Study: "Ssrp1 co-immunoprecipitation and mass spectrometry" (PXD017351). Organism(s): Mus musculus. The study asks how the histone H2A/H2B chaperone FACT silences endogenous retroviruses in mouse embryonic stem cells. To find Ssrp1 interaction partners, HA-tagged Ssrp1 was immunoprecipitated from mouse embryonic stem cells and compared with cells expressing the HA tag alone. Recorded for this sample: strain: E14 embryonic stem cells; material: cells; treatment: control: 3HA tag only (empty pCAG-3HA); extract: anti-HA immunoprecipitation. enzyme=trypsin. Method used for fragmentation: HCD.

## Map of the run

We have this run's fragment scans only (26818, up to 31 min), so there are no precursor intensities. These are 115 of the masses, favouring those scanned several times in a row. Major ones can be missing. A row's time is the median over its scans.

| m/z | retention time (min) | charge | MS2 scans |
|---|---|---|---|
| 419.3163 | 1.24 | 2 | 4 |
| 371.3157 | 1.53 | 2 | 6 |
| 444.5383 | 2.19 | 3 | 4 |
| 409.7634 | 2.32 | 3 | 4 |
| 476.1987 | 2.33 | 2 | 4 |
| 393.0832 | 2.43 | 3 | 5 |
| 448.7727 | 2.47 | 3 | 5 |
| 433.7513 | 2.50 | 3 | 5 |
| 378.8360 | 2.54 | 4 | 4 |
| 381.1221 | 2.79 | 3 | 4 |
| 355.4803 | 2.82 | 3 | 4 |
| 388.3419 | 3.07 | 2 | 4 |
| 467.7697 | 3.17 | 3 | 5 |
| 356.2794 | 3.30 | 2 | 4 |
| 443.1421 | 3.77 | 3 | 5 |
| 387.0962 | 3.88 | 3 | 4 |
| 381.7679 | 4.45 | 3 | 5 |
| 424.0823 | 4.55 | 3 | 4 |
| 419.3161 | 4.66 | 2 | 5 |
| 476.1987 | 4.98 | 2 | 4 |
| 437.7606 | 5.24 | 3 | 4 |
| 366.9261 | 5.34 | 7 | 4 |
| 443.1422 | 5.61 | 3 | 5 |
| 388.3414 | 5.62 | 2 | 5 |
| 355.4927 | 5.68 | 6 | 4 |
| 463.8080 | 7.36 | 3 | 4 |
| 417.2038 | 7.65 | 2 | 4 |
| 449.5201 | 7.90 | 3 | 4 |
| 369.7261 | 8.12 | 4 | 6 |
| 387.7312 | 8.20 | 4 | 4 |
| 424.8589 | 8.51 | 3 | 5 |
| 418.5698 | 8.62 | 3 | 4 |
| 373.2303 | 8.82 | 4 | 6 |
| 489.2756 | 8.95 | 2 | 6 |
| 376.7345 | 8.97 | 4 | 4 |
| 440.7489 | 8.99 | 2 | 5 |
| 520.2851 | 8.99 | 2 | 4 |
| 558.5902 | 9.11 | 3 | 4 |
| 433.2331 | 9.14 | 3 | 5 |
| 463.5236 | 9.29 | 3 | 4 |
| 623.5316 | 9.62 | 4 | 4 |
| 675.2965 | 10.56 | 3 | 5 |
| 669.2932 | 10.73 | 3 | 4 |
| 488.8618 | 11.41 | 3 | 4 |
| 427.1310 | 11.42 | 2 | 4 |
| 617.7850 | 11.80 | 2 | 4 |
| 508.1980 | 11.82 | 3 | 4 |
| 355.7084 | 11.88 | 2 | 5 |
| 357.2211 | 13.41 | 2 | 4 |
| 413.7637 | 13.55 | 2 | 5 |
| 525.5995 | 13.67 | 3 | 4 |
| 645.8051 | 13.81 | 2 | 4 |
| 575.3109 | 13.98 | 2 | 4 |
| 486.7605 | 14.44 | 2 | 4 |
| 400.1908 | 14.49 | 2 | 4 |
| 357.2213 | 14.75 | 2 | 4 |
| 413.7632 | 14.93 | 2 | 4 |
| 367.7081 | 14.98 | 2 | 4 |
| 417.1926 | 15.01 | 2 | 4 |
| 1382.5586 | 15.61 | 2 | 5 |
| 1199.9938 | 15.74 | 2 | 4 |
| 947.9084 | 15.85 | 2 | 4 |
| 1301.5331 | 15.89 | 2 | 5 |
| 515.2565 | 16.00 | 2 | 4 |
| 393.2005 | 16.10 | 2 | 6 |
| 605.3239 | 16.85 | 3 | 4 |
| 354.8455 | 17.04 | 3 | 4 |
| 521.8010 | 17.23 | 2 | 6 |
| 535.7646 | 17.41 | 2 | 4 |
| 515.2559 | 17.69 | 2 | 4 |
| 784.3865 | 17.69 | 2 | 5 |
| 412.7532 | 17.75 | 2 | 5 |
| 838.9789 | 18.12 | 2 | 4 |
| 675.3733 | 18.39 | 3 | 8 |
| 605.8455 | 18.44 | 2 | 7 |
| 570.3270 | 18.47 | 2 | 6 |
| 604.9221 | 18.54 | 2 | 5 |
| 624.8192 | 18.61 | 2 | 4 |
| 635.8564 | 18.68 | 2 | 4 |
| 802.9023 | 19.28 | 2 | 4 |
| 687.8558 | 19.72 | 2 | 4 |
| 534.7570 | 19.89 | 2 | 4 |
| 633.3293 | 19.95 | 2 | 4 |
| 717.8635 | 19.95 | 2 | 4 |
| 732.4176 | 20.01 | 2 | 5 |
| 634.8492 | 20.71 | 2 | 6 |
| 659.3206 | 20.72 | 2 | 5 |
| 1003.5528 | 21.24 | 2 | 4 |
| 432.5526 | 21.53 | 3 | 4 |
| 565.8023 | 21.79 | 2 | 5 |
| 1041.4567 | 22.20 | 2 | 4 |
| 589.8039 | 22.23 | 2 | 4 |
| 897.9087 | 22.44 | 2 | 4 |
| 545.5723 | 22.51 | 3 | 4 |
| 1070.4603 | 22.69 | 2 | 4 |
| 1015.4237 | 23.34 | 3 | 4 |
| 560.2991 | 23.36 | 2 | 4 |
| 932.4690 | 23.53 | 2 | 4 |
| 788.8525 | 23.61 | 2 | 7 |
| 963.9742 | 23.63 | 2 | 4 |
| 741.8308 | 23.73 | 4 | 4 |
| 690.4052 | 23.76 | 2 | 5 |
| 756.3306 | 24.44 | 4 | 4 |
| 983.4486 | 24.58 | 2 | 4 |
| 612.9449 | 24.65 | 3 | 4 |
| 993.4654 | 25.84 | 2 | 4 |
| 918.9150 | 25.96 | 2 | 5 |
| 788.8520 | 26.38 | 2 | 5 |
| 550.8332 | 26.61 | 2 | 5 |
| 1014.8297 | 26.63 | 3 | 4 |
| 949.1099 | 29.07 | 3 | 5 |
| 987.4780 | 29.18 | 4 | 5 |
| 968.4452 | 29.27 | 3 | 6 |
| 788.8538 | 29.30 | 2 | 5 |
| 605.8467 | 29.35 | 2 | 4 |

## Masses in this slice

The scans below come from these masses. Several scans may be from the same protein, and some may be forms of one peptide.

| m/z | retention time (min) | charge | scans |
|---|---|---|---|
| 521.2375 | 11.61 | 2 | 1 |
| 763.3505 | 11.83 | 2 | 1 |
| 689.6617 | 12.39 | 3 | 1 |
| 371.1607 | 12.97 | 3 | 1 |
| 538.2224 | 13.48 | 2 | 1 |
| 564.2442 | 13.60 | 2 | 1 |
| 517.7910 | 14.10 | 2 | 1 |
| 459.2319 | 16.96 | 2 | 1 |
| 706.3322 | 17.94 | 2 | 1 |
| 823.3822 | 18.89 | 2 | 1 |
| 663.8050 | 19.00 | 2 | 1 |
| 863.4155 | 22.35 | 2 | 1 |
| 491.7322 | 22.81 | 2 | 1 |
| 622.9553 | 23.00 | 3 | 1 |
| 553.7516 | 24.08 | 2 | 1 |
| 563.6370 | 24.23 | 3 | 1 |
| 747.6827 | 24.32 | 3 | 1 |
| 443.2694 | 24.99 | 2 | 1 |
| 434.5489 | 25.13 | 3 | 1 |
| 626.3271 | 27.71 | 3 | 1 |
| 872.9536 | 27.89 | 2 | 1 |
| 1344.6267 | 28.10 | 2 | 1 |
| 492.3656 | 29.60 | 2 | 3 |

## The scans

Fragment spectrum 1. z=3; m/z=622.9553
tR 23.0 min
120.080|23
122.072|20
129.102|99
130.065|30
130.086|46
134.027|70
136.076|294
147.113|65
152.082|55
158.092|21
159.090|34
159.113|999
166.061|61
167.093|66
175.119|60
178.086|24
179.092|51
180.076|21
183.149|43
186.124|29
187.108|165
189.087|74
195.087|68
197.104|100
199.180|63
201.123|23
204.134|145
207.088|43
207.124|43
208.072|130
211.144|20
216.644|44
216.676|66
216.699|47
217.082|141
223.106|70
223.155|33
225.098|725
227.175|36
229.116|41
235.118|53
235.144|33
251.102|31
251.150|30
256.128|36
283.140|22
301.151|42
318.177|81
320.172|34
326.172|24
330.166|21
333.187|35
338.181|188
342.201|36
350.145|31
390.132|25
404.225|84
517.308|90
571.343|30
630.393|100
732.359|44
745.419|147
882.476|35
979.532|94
Peak labels:
158.09	y1-NH3
175.12	y1
197.10	a2
207.09	b2-H2O
225.10	b2
320.17	b3-H2O
333.19	y3
338.18	b3
342.20	LLD internal
350.15	PHD internal
390.13	LDC[+58.0055] internal
404.23	y4
517.31	y5
630.39	y6
745.42	y7
882.48	y8
979.53	y9
Proposed peptide: SHLLDC[+58.0055]C[+58.0055]PHDILAGTR (prob. 0.90)
Source protein: Putative RNA-binding protein Luc7-like 1 (Luc7l, Q9CYI4)

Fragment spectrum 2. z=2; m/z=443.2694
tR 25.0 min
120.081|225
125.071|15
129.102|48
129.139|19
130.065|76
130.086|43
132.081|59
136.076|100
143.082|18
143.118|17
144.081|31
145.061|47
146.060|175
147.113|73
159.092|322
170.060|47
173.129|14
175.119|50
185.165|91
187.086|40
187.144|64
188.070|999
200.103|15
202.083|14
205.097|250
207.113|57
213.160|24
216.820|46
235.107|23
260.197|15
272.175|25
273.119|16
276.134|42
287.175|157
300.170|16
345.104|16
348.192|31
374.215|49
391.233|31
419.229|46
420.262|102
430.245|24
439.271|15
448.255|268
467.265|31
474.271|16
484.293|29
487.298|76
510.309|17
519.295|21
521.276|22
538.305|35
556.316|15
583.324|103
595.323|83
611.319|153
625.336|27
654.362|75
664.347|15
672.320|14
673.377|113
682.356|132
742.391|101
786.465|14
Peak labels:
159.09	imm W
175.12	y1
185.17	a2
213.16	b2
374.22	y3
487.30	y4
673.38	y5
786.47	y6
Proposed peptide: VLWLAQR (prob. 0.90)
Source protein: Adhesion G protein-coupled receptor A3 (Adgra3, Q7TT36)

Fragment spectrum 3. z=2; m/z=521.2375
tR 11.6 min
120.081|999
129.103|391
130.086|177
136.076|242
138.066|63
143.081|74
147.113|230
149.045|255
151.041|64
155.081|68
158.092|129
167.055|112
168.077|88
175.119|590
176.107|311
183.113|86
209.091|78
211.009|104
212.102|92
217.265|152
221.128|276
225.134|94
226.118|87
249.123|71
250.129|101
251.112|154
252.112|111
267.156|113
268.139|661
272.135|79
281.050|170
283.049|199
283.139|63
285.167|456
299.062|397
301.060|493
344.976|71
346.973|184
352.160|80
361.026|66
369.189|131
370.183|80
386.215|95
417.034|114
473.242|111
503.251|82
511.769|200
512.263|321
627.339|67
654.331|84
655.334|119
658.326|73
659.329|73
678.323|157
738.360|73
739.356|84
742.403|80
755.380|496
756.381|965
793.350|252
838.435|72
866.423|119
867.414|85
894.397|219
Peak labels:
120.08	imm F
129.10	y1-H2O
130.09	y1-NH3
147.11	y1
221.13	a2
249.12	b2
678.32	y5
793.35	y6
894.40	y7
Proposed peptide: FTDDRVC[+58.0055]K (prob. 0.90)
Source protein: Putative RNA-binding protein Luc7-like 1 (Luc7l, Q9CYI4)

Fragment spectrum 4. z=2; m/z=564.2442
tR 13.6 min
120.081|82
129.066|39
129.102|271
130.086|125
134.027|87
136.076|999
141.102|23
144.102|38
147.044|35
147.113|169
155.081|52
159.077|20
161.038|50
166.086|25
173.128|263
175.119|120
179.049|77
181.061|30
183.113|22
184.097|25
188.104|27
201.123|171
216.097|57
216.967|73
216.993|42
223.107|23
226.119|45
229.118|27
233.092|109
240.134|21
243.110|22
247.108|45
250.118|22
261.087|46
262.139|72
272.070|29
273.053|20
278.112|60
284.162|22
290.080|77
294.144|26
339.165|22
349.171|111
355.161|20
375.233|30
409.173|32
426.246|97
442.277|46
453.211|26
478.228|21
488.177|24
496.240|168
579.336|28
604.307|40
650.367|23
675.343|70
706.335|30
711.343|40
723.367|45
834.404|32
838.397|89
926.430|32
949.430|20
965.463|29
Peak labels:
134.03	a1
136.08	imm Y
175.12	y1
272.07	b2-H2O
273.05	b2-NH3
290.08	b2
294.14	y5-NH3(2+)
375.23	y3
604.31	y5
675.34	y6
838.40	y7
949.43	y8-NH3
Proposed peptide: C[+58.0055]QYANDVTR (prob. 0.90)
Source protein: Adhesion G protein-coupled receptor A3 (Adgra3, Q7TT36)

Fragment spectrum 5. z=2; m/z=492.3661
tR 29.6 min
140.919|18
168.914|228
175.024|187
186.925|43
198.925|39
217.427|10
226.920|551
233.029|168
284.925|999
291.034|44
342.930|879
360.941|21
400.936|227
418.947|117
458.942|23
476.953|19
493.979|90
Peak labels: nothing assigned
Proposed peptide: not identified

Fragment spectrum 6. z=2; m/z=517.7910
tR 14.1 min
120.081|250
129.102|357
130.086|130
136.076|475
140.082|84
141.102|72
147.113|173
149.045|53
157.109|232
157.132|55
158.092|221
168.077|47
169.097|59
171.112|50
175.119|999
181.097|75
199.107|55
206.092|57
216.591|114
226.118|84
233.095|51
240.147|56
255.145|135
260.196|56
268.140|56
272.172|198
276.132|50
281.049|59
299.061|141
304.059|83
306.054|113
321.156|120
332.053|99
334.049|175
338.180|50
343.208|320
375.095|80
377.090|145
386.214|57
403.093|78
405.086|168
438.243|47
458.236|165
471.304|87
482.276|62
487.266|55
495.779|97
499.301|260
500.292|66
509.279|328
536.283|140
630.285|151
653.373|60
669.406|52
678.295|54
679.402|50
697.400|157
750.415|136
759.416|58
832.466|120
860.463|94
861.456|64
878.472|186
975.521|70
Peak labels:
136.08	imm Y
157.11	y1-H2O
158.09	y1-NH3
171.11	PT-CO internal
175.12	y1
181.10	PT-H2O internal
199.11	PT internal
268.14	b2-NH3
321.16	y2-NH3
338.18	y2
386.21	b3
471.30	a4
482.28	b4-NH3
499.30	b4
509.28	precursor-NH3(2+)
536.28	y4
669.41	a6
697.40	b6
750.42	y6
832.47	a7
860.46	b7
878.47	y7
Proposed peptide: RQTLPTYR (prob. 0.99)
Source protein: Undifferentiated embryonic cell transcription factor 1 (Utf1, Q6J1H4)

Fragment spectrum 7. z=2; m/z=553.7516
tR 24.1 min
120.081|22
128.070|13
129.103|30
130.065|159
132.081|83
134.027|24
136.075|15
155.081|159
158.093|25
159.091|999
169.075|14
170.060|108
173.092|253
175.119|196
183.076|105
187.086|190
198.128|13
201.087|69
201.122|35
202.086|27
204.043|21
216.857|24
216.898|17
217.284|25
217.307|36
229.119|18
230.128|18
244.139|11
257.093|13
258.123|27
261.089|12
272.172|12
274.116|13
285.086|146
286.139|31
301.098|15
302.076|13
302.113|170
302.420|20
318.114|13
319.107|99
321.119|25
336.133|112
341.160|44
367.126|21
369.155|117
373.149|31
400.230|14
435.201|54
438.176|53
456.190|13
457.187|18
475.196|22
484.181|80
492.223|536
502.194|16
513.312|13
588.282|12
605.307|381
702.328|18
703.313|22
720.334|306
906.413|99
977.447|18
Peak labels:
158.09	y1-NH3
159.09	imm W
173.09	a2
175.12	y1
183.08	b2-H2O
201.09	b2
201.12	DL-CO internal
229.12	DL internal
230.13	AW-CO internal
258.12	AW internal
261.09	VC[+58.0055] internal
274.12	WD-CO internal
286.14	DLG internal
302.11	WD internal
319.11	y2-NH3
336.13	y2
369.16	b3-H2O
373.15	AWD internal
435.20	y3
475.20	y4-NH3
484.18	b4-H2O
492.22	y4
502.19	b4
588.28	y5-NH3
605.31	y5
702.33	y6-H2O
703.31	y6-NH3
720.33	y6
906.41	y7
977.45	y8
Proposed peptide: EAWDLGVC[+58.0055]R (prob. 0.90)
Source protein: E3 ubiquitin-protein ligase TRIM21 (Trim21, Q62191)

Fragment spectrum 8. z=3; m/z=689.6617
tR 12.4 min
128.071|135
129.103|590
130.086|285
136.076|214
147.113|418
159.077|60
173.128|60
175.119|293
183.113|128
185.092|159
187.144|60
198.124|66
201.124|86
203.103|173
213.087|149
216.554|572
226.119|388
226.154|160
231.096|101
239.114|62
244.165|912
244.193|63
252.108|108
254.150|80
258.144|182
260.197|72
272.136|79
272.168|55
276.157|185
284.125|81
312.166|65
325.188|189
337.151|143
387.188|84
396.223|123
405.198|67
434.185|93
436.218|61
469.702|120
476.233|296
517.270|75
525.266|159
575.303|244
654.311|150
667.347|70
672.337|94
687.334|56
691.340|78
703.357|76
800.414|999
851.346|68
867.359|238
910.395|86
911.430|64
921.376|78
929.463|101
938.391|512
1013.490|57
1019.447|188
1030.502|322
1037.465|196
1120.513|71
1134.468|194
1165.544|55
Peak labels:
129.10	y1-H2O
130.09	y1-NH3
147.11	y1
173.13	VT-CO internal
183.11	VT-H2O internal
198.12	PQ-CO internal
201.12	VT internal
203.10	y3(2+)
213.09	TE-H2O internal
226.12	PQ internal
231.10	TE internal
258.14	y2-H2O
276.16	y2
325.19	PQV internal
387.19	y3-H2O
396.22	PQVA internal
405.20	y3
434.19	b8(2+)
469.70	b9(2+)
476.23	y4
525.27	PQVAE internal
575.30	y5
654.31	PQVAEE internal
703.36	y6
800.41	y7
867.36	b8
921.38	b9-NH3
929.46	y8
938.39	b9
1013.49	y9-NH3
1019.45	b10-H2O
1030.50	y9
1037.47	b10
1120.51	b11-H2O
Proposed peptide: KGHEENGDAVTEPQVAEEK (prob. 0.99)
Source protein: ATP-binding cassette sub-family F member 2 (Abcf2, Q99LE6)

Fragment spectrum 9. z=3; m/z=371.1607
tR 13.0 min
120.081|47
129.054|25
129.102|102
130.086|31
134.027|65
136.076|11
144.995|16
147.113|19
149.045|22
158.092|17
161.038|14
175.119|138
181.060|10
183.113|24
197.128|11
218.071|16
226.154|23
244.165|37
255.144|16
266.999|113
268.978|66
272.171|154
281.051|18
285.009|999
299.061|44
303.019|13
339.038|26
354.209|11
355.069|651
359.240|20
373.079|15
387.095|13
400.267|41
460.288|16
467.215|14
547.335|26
Peak labels:
120.08	imm F
134.03	a1
158.09	y1-NH3
175.12	y1
255.14	y2-NH3
272.17	y2
387.10	b3-NH3
400.27	y3
467.22	y7-NH3(2+)
547.34	y4
Proposed peptide: C[+58.0055]QNC[+58.0055]FKPR (prob. 0.90)
Source protein: Myosin phosphatase Rho-interacting protein (Mprip, P97434)

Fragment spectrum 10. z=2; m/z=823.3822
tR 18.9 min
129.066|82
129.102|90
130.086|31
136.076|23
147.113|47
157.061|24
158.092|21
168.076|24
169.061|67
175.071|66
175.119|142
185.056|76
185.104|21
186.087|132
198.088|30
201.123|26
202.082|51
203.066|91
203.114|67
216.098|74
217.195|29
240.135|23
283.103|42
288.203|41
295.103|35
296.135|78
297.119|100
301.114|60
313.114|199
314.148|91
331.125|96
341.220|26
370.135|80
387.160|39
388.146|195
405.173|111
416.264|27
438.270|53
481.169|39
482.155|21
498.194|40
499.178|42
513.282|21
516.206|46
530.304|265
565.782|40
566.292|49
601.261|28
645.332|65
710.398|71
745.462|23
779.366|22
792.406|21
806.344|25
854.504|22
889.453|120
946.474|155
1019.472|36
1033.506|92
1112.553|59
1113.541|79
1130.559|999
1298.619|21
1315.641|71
Peak labels:
158.09	y1-NH3
175.07	a2
175.12	y1
185.06	b2-H2O
186.09	QG internal
198.09	SQ-H2O internal
203.07	b2
216.10	SQ internal
288.20	y2
313.11	b3-H2O
314.15	QGQ internal
331.13	b3
370.14	b4-H2O
388.15	b4
416.26	y3
498.19	b5-H2O
499.18	b5-NH3
513.28	y4-NH3
516.21	b5
530.30	y4
565.78	y10(2+)
601.26	PSGPFD internal
645.33	y5
792.41	y6
889.45	y7
946.47	y8
1033.51	y9
1112.55	y10-H2O
1113.54	y10-NH3
1130.56	y10
1298.62	y12-NH3
1315.64	y12
Proposed peptide: DSQGQPSGPFDNQIR (prob. 0.99)
Source protein: Undifferentiated embryonic cell transcription factor 1 (Utf1, Q6J1H4)

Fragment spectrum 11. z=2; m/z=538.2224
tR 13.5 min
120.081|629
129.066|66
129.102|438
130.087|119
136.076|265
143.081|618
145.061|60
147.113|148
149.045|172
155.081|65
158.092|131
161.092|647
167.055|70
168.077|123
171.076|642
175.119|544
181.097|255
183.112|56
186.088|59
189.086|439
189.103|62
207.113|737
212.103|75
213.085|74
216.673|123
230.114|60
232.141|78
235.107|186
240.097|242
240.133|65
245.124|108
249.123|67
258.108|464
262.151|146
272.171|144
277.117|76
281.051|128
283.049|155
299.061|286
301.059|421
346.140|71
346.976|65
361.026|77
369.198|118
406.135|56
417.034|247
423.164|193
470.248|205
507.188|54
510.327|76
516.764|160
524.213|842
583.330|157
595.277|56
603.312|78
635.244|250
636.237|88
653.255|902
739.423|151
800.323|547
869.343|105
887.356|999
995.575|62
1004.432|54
Peak labels:
120.08	imm F
158.09	y1-NH3
161.09	a2
171.08	b2-H2O
175.12	y1
189.09	b2
207.11	SF-CO internal
235.11	SF internal
245.12	y2-NH3
249.12	FE-CO internal
258.11	b3-H2O
262.15	y2
277.12	FE internal
406.14	y3-NH3
423.16	y3
507.19	y4-NH3
524.21	y4
635.24	y5-H2O
653.26	y5
800.32	y6
869.34	y7-H2O
887.36	y7
Proposed peptide: STSFETC[+58.0055]SR (prob. 0.90)
Source protein: Myosin phosphatase Rho-interacting protein (Mprip, P97434)

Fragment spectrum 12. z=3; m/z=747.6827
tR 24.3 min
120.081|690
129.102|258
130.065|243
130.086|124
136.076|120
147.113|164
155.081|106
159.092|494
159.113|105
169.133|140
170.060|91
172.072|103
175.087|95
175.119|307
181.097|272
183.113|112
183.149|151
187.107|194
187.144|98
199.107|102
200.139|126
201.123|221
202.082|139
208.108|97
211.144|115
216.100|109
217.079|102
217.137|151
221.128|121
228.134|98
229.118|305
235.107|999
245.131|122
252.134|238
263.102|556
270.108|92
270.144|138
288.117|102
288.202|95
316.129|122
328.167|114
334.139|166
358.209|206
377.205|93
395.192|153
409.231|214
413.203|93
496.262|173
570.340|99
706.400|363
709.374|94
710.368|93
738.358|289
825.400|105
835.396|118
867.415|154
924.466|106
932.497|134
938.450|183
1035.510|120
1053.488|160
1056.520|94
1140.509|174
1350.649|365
Peak labels:
120.08	imm F
175.12	y1
235.11	a2
252.13	APT-H2O internal
263.10	b2
270.11	ASE-H2O internal
270.14	APT internal
288.12	ASE internal
316.13	b3-H2O
334.14	b3
409.23	y3
413.20	PLSD internal
496.26	y4
706.40	y6
867.42	y7
938.45	y8
1053.49	y9
1140.51	y10
1350.65	y12
Proposed peptide: DFASEAPTAPLSDAC[+58.0055]PLSPHR via the M+1 peak (prob. 0.90)
Source protein: Myosin phosphatase Rho-interacting protein (Mprip, P97434)

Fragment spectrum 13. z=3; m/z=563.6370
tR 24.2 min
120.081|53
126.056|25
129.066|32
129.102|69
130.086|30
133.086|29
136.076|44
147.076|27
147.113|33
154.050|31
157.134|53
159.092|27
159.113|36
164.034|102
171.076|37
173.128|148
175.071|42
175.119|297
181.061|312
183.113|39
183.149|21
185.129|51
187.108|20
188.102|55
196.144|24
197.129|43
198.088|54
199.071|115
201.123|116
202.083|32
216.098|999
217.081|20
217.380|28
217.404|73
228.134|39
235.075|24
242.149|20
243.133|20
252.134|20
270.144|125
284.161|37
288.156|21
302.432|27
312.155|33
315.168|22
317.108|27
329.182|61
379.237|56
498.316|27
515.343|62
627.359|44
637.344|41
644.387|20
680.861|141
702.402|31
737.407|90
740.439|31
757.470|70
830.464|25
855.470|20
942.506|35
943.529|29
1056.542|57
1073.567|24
Peak labels:
147.08	SS-CO internal
157.13	AL-CO internal
173.13	IS-CO internal
175.07	SS internal
175.12	y1
183.11	IS-H2O internal
185.13	AL internal
188.10	a2
198.09	b2-H2O
199.07	b2-NH3
201.12	IS internal
202.08	NS internal
216.10	b2
228.13	IN internal
242.15	QI internal
243.13	IE internal
270.14	ISS-H2O internal
288.16	ISS internal
312.16	b3-NH3
315.17	SIN internal
317.11	NSD internal
329.18	b3
379.24	y6(2+)
498.32	y4-NH3
515.34	y4
627.36	y5-NH3
637.34	y11(2+)
644.39	y5
680.86	y12(2+)
737.41	y13(2+)
740.44	y6-NH3
757.47	y6
855.47	y7-NH3
942.51	y8-NH3
1056.54	y9-NH3
1073.57	y9
Proposed peptide: SQISSINSDIEALRR (prob. 0.99)
Source protein: Myosin phosphatase Rho-interacting protein (Mprip, P97434)

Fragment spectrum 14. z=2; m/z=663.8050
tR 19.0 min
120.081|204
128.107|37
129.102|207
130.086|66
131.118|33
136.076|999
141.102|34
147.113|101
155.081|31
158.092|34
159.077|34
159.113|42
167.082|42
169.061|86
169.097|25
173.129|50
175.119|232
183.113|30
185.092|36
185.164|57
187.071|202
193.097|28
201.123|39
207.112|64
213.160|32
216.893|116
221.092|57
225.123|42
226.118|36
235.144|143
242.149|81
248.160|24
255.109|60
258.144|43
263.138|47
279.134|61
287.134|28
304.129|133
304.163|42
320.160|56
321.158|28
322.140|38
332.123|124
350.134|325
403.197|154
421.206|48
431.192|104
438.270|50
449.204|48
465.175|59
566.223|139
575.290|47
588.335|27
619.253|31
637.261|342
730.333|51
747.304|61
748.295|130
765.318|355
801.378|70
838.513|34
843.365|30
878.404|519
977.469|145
Peak labels:
136.08	imm Y
158.09	y1-NH3
159.08	a2
169.06	b2-H2O
175.12	y1
185.16	VL-CO internal
187.07	b2
193.10	GY-CO internal
213.16	VL internal
221.09	GY internal
235.14	YV-CO internal
242.15	LQ internal
263.14	YV internal
287.13	y2-NH3
304.16	y2
320.16	GYV internal
322.14	a3
332.12	b3-H2O
350.13	b3
421.21	a4
431.19	b4-H2O
449.20	b4
465.18	y3
566.22	y4
619.25	y5-H2O
637.26	y5
747.30	y6-H2O
748.30	y6-NH3
765.32	y6
878.40	y7
977.47	y8
Proposed peptide: EGYVLQATC[+58.0055]ER (prob. 0.90)
Source protein: Myosin phosphatase Rho-interacting protein (Mprip, P97434)

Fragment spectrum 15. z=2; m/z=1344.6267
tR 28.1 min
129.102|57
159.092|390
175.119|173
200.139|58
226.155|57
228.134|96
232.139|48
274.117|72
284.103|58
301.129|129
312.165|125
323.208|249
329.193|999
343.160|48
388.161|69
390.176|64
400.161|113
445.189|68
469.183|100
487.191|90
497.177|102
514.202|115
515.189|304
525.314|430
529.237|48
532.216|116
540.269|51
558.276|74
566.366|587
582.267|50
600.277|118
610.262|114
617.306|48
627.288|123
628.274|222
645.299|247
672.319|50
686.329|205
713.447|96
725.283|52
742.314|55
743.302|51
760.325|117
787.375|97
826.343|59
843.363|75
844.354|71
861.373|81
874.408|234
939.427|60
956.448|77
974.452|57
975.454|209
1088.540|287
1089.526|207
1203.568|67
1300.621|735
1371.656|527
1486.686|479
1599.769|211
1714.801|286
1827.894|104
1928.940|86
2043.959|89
Peak labels:
159.09	imm W
175.12	y1
200.14	NL-CO internal
228.13	NL internal
232.14	y2
274.12	SW internal
301.13	WN internal
312.17	y3-NH3
329.19	y3
343.16	NLD internal
388.16	SWN internal
400.16	b4-H2O
445.19	DTLD internal
514.20	b5-H2O
515.19	b5-NH3
525.31	y5
529.24	WNLD internal
532.22	b5
617.31	a6
627.29	b6-H2O
628.27	b6-NH3
645.30	b6
686.33	y6
742.31	b7-H2O
743.30	b7-NH3
760.33	b7
787.38	y7
843.36	b8-H2O
844.35	b8-NH3
861.37	b8
874.41	y8
956.45	b9-H2O
974.45	b9
975.45	y9
1088.54	y10
1203.57	y11
1300.62	y12
1371.66	y13
1486.69	y14
1599.77	y15
1714.80	y16
1827.89	y17
1928.94	y18
2043.96	y19
Proposed peptide: SGSWNLDTLDIDAPDLTSTC[+58.0055]PVPGR (prob. 0.90)
Source protein: E3 ubiquitin-protein ligase TRIM21 (Trim21, Q62191)

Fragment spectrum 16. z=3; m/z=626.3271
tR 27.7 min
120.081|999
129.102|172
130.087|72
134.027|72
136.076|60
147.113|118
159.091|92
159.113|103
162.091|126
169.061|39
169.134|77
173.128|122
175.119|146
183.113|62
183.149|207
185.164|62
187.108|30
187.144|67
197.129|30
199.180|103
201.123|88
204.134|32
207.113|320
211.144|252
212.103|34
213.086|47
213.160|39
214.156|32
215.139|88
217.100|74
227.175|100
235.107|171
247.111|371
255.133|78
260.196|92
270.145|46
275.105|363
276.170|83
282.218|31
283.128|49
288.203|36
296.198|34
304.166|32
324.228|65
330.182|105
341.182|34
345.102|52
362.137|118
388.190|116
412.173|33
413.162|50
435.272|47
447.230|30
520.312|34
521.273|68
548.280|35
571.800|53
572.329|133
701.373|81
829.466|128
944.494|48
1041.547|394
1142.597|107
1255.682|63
Peak labels:
120.08	imm F
173.13	SL-CO internal
175.12	y1
183.11	SL-H2O internal
187.14	LT-CO internal
197.13	LT-H2O internal
199.18	IL-CO internal
201.12	SL internal
207.11	a2
213.09	PD internal
215.14	LT internal
217.10	b2-H2O
227.18	IL internal
235.11	b2
247.11	LC[+58.0055]-CO internal
275.11	LC[+58.0055] internal
288.20	y2
330.18	b3-H2O
341.18	PDK internal
362.14	SLC[+58.0055] internal
388.19	LC[+58.0055]I internal
435.27	y3
521.27	y8(2+)
571.80	y9(2+)
572.33	y4
701.37	y5
829.47	y6
944.49	y7
1041.55	y8
1142.60	y9
1255.68	y10
Proposed peptide: FSLC[+58.0055]ILTPDKEHFIR (prob. 0.90)
Source protein: Myosin phosphatase Rho-interacting protein (Mprip, P97434)

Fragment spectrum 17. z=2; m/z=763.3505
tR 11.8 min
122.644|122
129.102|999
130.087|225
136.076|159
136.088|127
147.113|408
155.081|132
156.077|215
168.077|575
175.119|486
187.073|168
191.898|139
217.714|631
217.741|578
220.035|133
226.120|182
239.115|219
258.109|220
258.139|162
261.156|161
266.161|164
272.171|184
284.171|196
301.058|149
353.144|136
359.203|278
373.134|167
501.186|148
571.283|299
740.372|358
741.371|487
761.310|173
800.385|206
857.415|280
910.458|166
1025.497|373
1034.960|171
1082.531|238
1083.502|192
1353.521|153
Peak labels:
175.12	y1
187.07	b2
226.12	AGP internal
258.11	b3
272.17	y2
359.20	y3
373.13	b4
501.19	b6
571.28	y5
800.39	y8
857.42	y9
1025.50	y11
1082.53	y12
Proposed peptide: ADADAGPAGGTAPDSPR (prob. 0.99)
Source protein: Cytohesin-2 (Cyth2, A0A991EQU8)

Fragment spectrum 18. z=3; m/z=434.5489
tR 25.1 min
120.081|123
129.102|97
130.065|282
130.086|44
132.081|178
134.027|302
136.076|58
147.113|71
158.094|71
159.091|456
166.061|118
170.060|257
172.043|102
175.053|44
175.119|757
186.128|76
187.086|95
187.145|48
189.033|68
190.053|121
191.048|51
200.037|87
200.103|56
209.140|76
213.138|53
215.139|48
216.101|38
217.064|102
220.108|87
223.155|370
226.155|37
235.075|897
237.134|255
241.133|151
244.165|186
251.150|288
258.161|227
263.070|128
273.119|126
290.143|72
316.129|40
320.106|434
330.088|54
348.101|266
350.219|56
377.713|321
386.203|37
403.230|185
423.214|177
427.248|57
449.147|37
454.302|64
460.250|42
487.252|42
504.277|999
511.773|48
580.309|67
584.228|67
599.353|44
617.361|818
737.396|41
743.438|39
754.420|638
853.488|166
Peak labels:
158.09	y1-NH3
159.09	imm W
175.12	y1
187.15	IT-CO internal
209.14	VH-CO internal
215.14	IT internal
223.16	HI-CO internal
235.08	a2
237.13	VH internal
251.15	HI internal
263.07	b2
273.12	y2-NH3
290.14	y2
320.11	C[+58.0055]W-CO internal
348.10	C[+58.0055]W internal
350.22	VHI internal
377.71	y6(2+)
386.20	y3-NH3
403.23	y3
423.21	WVH internal
427.25	y7(2+)
449.15	b3
487.25	y4-NH3
504.28	y4
511.77	y8-NH3(2+)
584.23	C[+58.0055]WVH internal
599.35	y5-H2O
617.36	y5
737.40	y6-NH3
754.42	y6
853.49	y7
Proposed peptide: TC[+58.0055]WVHITLDR (prob. 0.90)
Source protein: E3 ubiquitin-protein ligase TRIM21 (Trim21, Q62191)

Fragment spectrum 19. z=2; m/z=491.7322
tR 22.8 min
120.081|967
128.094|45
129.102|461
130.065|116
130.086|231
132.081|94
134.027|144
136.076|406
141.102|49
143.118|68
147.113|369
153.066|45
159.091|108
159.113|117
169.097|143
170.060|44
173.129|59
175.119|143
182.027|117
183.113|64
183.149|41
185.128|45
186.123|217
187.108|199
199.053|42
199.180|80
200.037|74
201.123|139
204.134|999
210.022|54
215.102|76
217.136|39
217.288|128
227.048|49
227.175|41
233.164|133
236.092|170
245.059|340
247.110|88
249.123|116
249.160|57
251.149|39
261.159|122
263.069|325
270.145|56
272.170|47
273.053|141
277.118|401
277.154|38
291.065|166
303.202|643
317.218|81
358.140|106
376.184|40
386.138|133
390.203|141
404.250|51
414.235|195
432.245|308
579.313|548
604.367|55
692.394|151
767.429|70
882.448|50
Peak labels:
120.08	imm F
129.10	y1-H2O
130.09	y1-NH3
147.11	y1
186.12	y2-H2O
187.11	y2-NH3
204.13	y2
233.16	IF-CO internal
249.12	FE-CO internal
261.16	IF internal
263.07	a2
273.05	b2-H2O
277.12	FE internal
291.07	b2
303.20	y3
376.18	FEV internal
386.14	b3-H2O
390.20	IFE internal
414.24	y4-H2O
432.25	y4
579.31	y5
692.39	y6
Proposed peptide: EC[+58.0055]IFEVGK (prob. 0.90)
Source protein: E3 ubiquitin-protein ligase TRIM21 (Trim21, Q62191)

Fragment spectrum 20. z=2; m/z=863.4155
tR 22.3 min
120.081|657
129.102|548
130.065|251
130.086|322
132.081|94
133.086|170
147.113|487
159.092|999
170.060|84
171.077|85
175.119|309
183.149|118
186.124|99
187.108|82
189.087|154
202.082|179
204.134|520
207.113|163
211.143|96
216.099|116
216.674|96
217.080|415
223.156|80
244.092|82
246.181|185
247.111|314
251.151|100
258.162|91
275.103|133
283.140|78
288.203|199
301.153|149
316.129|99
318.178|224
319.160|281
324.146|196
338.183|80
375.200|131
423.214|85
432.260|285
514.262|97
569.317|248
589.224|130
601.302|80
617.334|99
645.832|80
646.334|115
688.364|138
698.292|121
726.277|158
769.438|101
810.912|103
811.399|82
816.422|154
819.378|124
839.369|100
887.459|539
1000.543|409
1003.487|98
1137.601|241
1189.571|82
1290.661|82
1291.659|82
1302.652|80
Peak labels:
175.12	y1
247.11	a2
275.10	b2
375.20	y3
589.22	b5
617.33	y5
688.36	y6
698.29	a6
726.28	b6
816.42	y7
839.37	b7
887.46	y8
1000.54	y9
1137.60	y10
Proposed peptide: C[+58.0055]LENAHLAQALEAER (prob. 0.90)
Source protein: Myosin phosphatase Rho-interacting protein (Mprip, P97434)

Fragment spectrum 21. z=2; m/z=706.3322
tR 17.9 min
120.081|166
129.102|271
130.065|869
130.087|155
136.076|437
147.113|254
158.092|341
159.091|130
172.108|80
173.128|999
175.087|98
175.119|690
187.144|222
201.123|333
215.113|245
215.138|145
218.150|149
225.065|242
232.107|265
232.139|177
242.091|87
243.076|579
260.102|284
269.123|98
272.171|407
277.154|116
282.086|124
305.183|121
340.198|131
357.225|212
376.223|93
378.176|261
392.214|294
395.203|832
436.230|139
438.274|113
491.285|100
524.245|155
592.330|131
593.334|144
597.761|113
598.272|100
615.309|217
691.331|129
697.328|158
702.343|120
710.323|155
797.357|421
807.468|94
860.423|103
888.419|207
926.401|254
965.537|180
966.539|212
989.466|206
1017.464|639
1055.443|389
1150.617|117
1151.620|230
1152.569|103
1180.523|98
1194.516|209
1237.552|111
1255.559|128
Peak labels:
136.08	imm Y
158.09	y1-NH3
159.09	imm W
173.13	a2
175.12	y1
201.12	b2
215.11	y2-NH3
232.14	y2
340.20	b3-NH3
357.23	b3
378.18	y3-NH3
395.20	y3
524.25	y4
597.76	y9-NH3(2+)
615.31	b5
697.33	precursor-H2O(2+)
702.34	b6
710.32	y5
797.36	y6
860.42	a7
888.42	b7
926.40	y7
989.47	a8
1017.46	b8
1055.44	y8
1180.52	b9
1194.52	y9-NH3
1237.55	b10
Proposed peptide: SLREESWEYGR (prob. 0.99)
Source protein: Putative RNA-binding protein Luc7-like 1 (Luc7l, Q9CYI4)

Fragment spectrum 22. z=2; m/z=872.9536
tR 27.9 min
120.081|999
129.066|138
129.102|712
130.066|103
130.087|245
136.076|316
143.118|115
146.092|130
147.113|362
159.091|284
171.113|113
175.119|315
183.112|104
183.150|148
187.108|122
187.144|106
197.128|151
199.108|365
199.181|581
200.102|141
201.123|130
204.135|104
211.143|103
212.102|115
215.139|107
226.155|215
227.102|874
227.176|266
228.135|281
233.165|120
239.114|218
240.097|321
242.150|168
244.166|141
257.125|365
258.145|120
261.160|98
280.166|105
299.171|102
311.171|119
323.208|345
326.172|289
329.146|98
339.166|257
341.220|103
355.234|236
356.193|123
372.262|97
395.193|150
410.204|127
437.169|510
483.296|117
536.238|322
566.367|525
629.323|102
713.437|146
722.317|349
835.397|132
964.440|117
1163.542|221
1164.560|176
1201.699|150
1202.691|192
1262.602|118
Peak labels:
129.10	y1-H2O
130.09	y1-NH3
147.11	y1
159.09	imm W
199.18	a2
227.18	b2
258.15	y2-H2O
299.17	QVA internal
329.15	AQE internal
355.23	b3
356.19	QQV internal
437.17	y3
483.30	b4
536.24	y4
722.32	y5
835.40	y6
964.44	y7
1163.54	y9
1262.60	y10
Proposed peptide: LIQQVAQEIWVC[+58.0055]EK (prob. 0.90)
Source protein: ATP-binding cassette sub-family F member 2 (Abcf2, Q99LE6)

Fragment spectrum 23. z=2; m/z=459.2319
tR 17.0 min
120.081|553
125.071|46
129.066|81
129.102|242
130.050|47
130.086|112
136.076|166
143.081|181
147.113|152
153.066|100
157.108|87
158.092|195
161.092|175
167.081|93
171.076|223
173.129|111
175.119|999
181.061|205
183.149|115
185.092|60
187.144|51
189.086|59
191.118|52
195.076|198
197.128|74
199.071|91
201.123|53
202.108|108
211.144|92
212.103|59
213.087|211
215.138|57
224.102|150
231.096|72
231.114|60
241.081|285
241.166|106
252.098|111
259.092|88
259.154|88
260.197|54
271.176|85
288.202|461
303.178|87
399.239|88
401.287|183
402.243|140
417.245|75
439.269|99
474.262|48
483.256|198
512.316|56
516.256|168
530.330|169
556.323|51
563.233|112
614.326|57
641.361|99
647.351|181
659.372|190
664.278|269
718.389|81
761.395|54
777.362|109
Peak labels:
157.11	y1-H2O
158.09	y1-NH3
175.12	y1
231.10	a2
241.08	b2-H2O
259.09	b2
271.18	y2-NH3
288.20	y2
401.29	y3
512.32	y4-H2O
530.33	y4
641.36	y5-H2O
659.37	y5
Proposed peptide: EEEELLR (prob. 0.98)
Source protein: Titin (Ttn, A2ASS6) (or a close relative)
Apparently also in the isolation window: RFPDLNR, 2+, precursor 459.25. Ions: y3 402.24, b4 516.26, y5 614.33, y6 761.40

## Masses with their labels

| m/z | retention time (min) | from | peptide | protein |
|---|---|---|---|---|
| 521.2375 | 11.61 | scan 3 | FTDDRVC[+58.0055]K | Luc7l |
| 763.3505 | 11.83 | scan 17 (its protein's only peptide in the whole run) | ADADAGPAGGTAPDSPR | Cyth2 (rests on one peptide) |
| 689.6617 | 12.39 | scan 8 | KGHEENGDAVTEPQVAEEK | Abcf2 |
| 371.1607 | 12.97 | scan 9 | C[+58.0055]QNC[+58.0055]FKPR | Mprip |
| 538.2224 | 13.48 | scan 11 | STSFETC[+58.0055]SR | Mprip |
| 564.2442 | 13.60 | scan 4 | C[+58.0055]QYANDVTR | Adgra3 |
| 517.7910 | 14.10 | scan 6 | RQTLPTYR | Utf1 |
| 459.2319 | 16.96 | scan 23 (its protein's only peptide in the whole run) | EEEELLR | Ttn (or a close relative) (rests on one peptide) |
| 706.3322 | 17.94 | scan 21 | SLREESWEYGR | Luc7l |
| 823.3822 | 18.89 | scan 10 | DSQGQPSGPFDNQIR | Utf1 |
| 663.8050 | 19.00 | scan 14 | EGYVLQATC[+58.0055]ER | Mprip |
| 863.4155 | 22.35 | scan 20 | C[+58.0055]LENAHLAQALEAER | Mprip |
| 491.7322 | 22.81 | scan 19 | EC[+58.0055]IFEVGK | Trim21 |
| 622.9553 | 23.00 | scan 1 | SHLLDC[+58.0055]C[+58.0055]PHDILAGTR | Luc7l |
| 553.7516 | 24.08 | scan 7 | EAWDLGVC[+58.0055]R | Trim21 |
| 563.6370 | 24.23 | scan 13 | SQISSINSDIEALRR | Mprip |
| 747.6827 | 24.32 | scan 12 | DFASEAPTAPLSDAC[+58.0055]PLSPHR via the M+1 peak | Mprip |
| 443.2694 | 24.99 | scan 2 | VLWLAQR | Adgra3 |
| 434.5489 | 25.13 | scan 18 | TC[+58.0055]WVHITLDR | Trim21 |
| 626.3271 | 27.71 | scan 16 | FSLC[+58.0055]ILTPDKEHFIR | Mprip |
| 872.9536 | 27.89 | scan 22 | LIQQVAQEIWVC[+58.0055]EK | Abcf2 |
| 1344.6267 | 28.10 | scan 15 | SGSWNLDTLDIDAPDLTSTC[+58.0055]PVPGR | Trim21 |
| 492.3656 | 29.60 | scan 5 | unassigned | - |

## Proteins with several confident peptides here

- Scans 1, 3 and 21: 3 peptides of Putative RNA-binding protein Luc7-like 1 (Luc7l, Q9CYI4). These scans cover residues 30-53 and 331-341 of its 371 residues.
- Scans 2 and 4: 2 peptides of Adhesion G protein-coupled receptor A3 (Adgra3, Q7TT36). These scans cover residues 403-411 and 489-495 of its 1310 residues.
- Scans 6 and 10: 2 peptides of Undifferentiated embryonic cell transcription factor 1 (Utf1, Q6J1H4). These scans cover residues 89-96 and 127-141 of its 339 residues.
- Scans 7, 15, 18 and 19: 4 peptides of E3 ubiquitin-protein ligase TRIM21 (Trim21, Q62191). These scans cover residues 42-49, 258-282, 288-297 and 356-364 of its 470 residues.
- Scans 8 and 22: 2 peptides of ATP-binding cassette sub-family F member 2 (Abcf2, Q99LE6). These scans cover residues 25-43 and 580-593 of its 628 residues.
- Scans 9, 11, 12, 13, 14, 16 and 20: 7 peptides of Myosin phosphatase Rho-interacting protein (Mprip, P97434). These scans cover residues 22-29, 117-131, 347-367, 500-508, 715-725, 792-806 and 830-844 of its 1024 residues.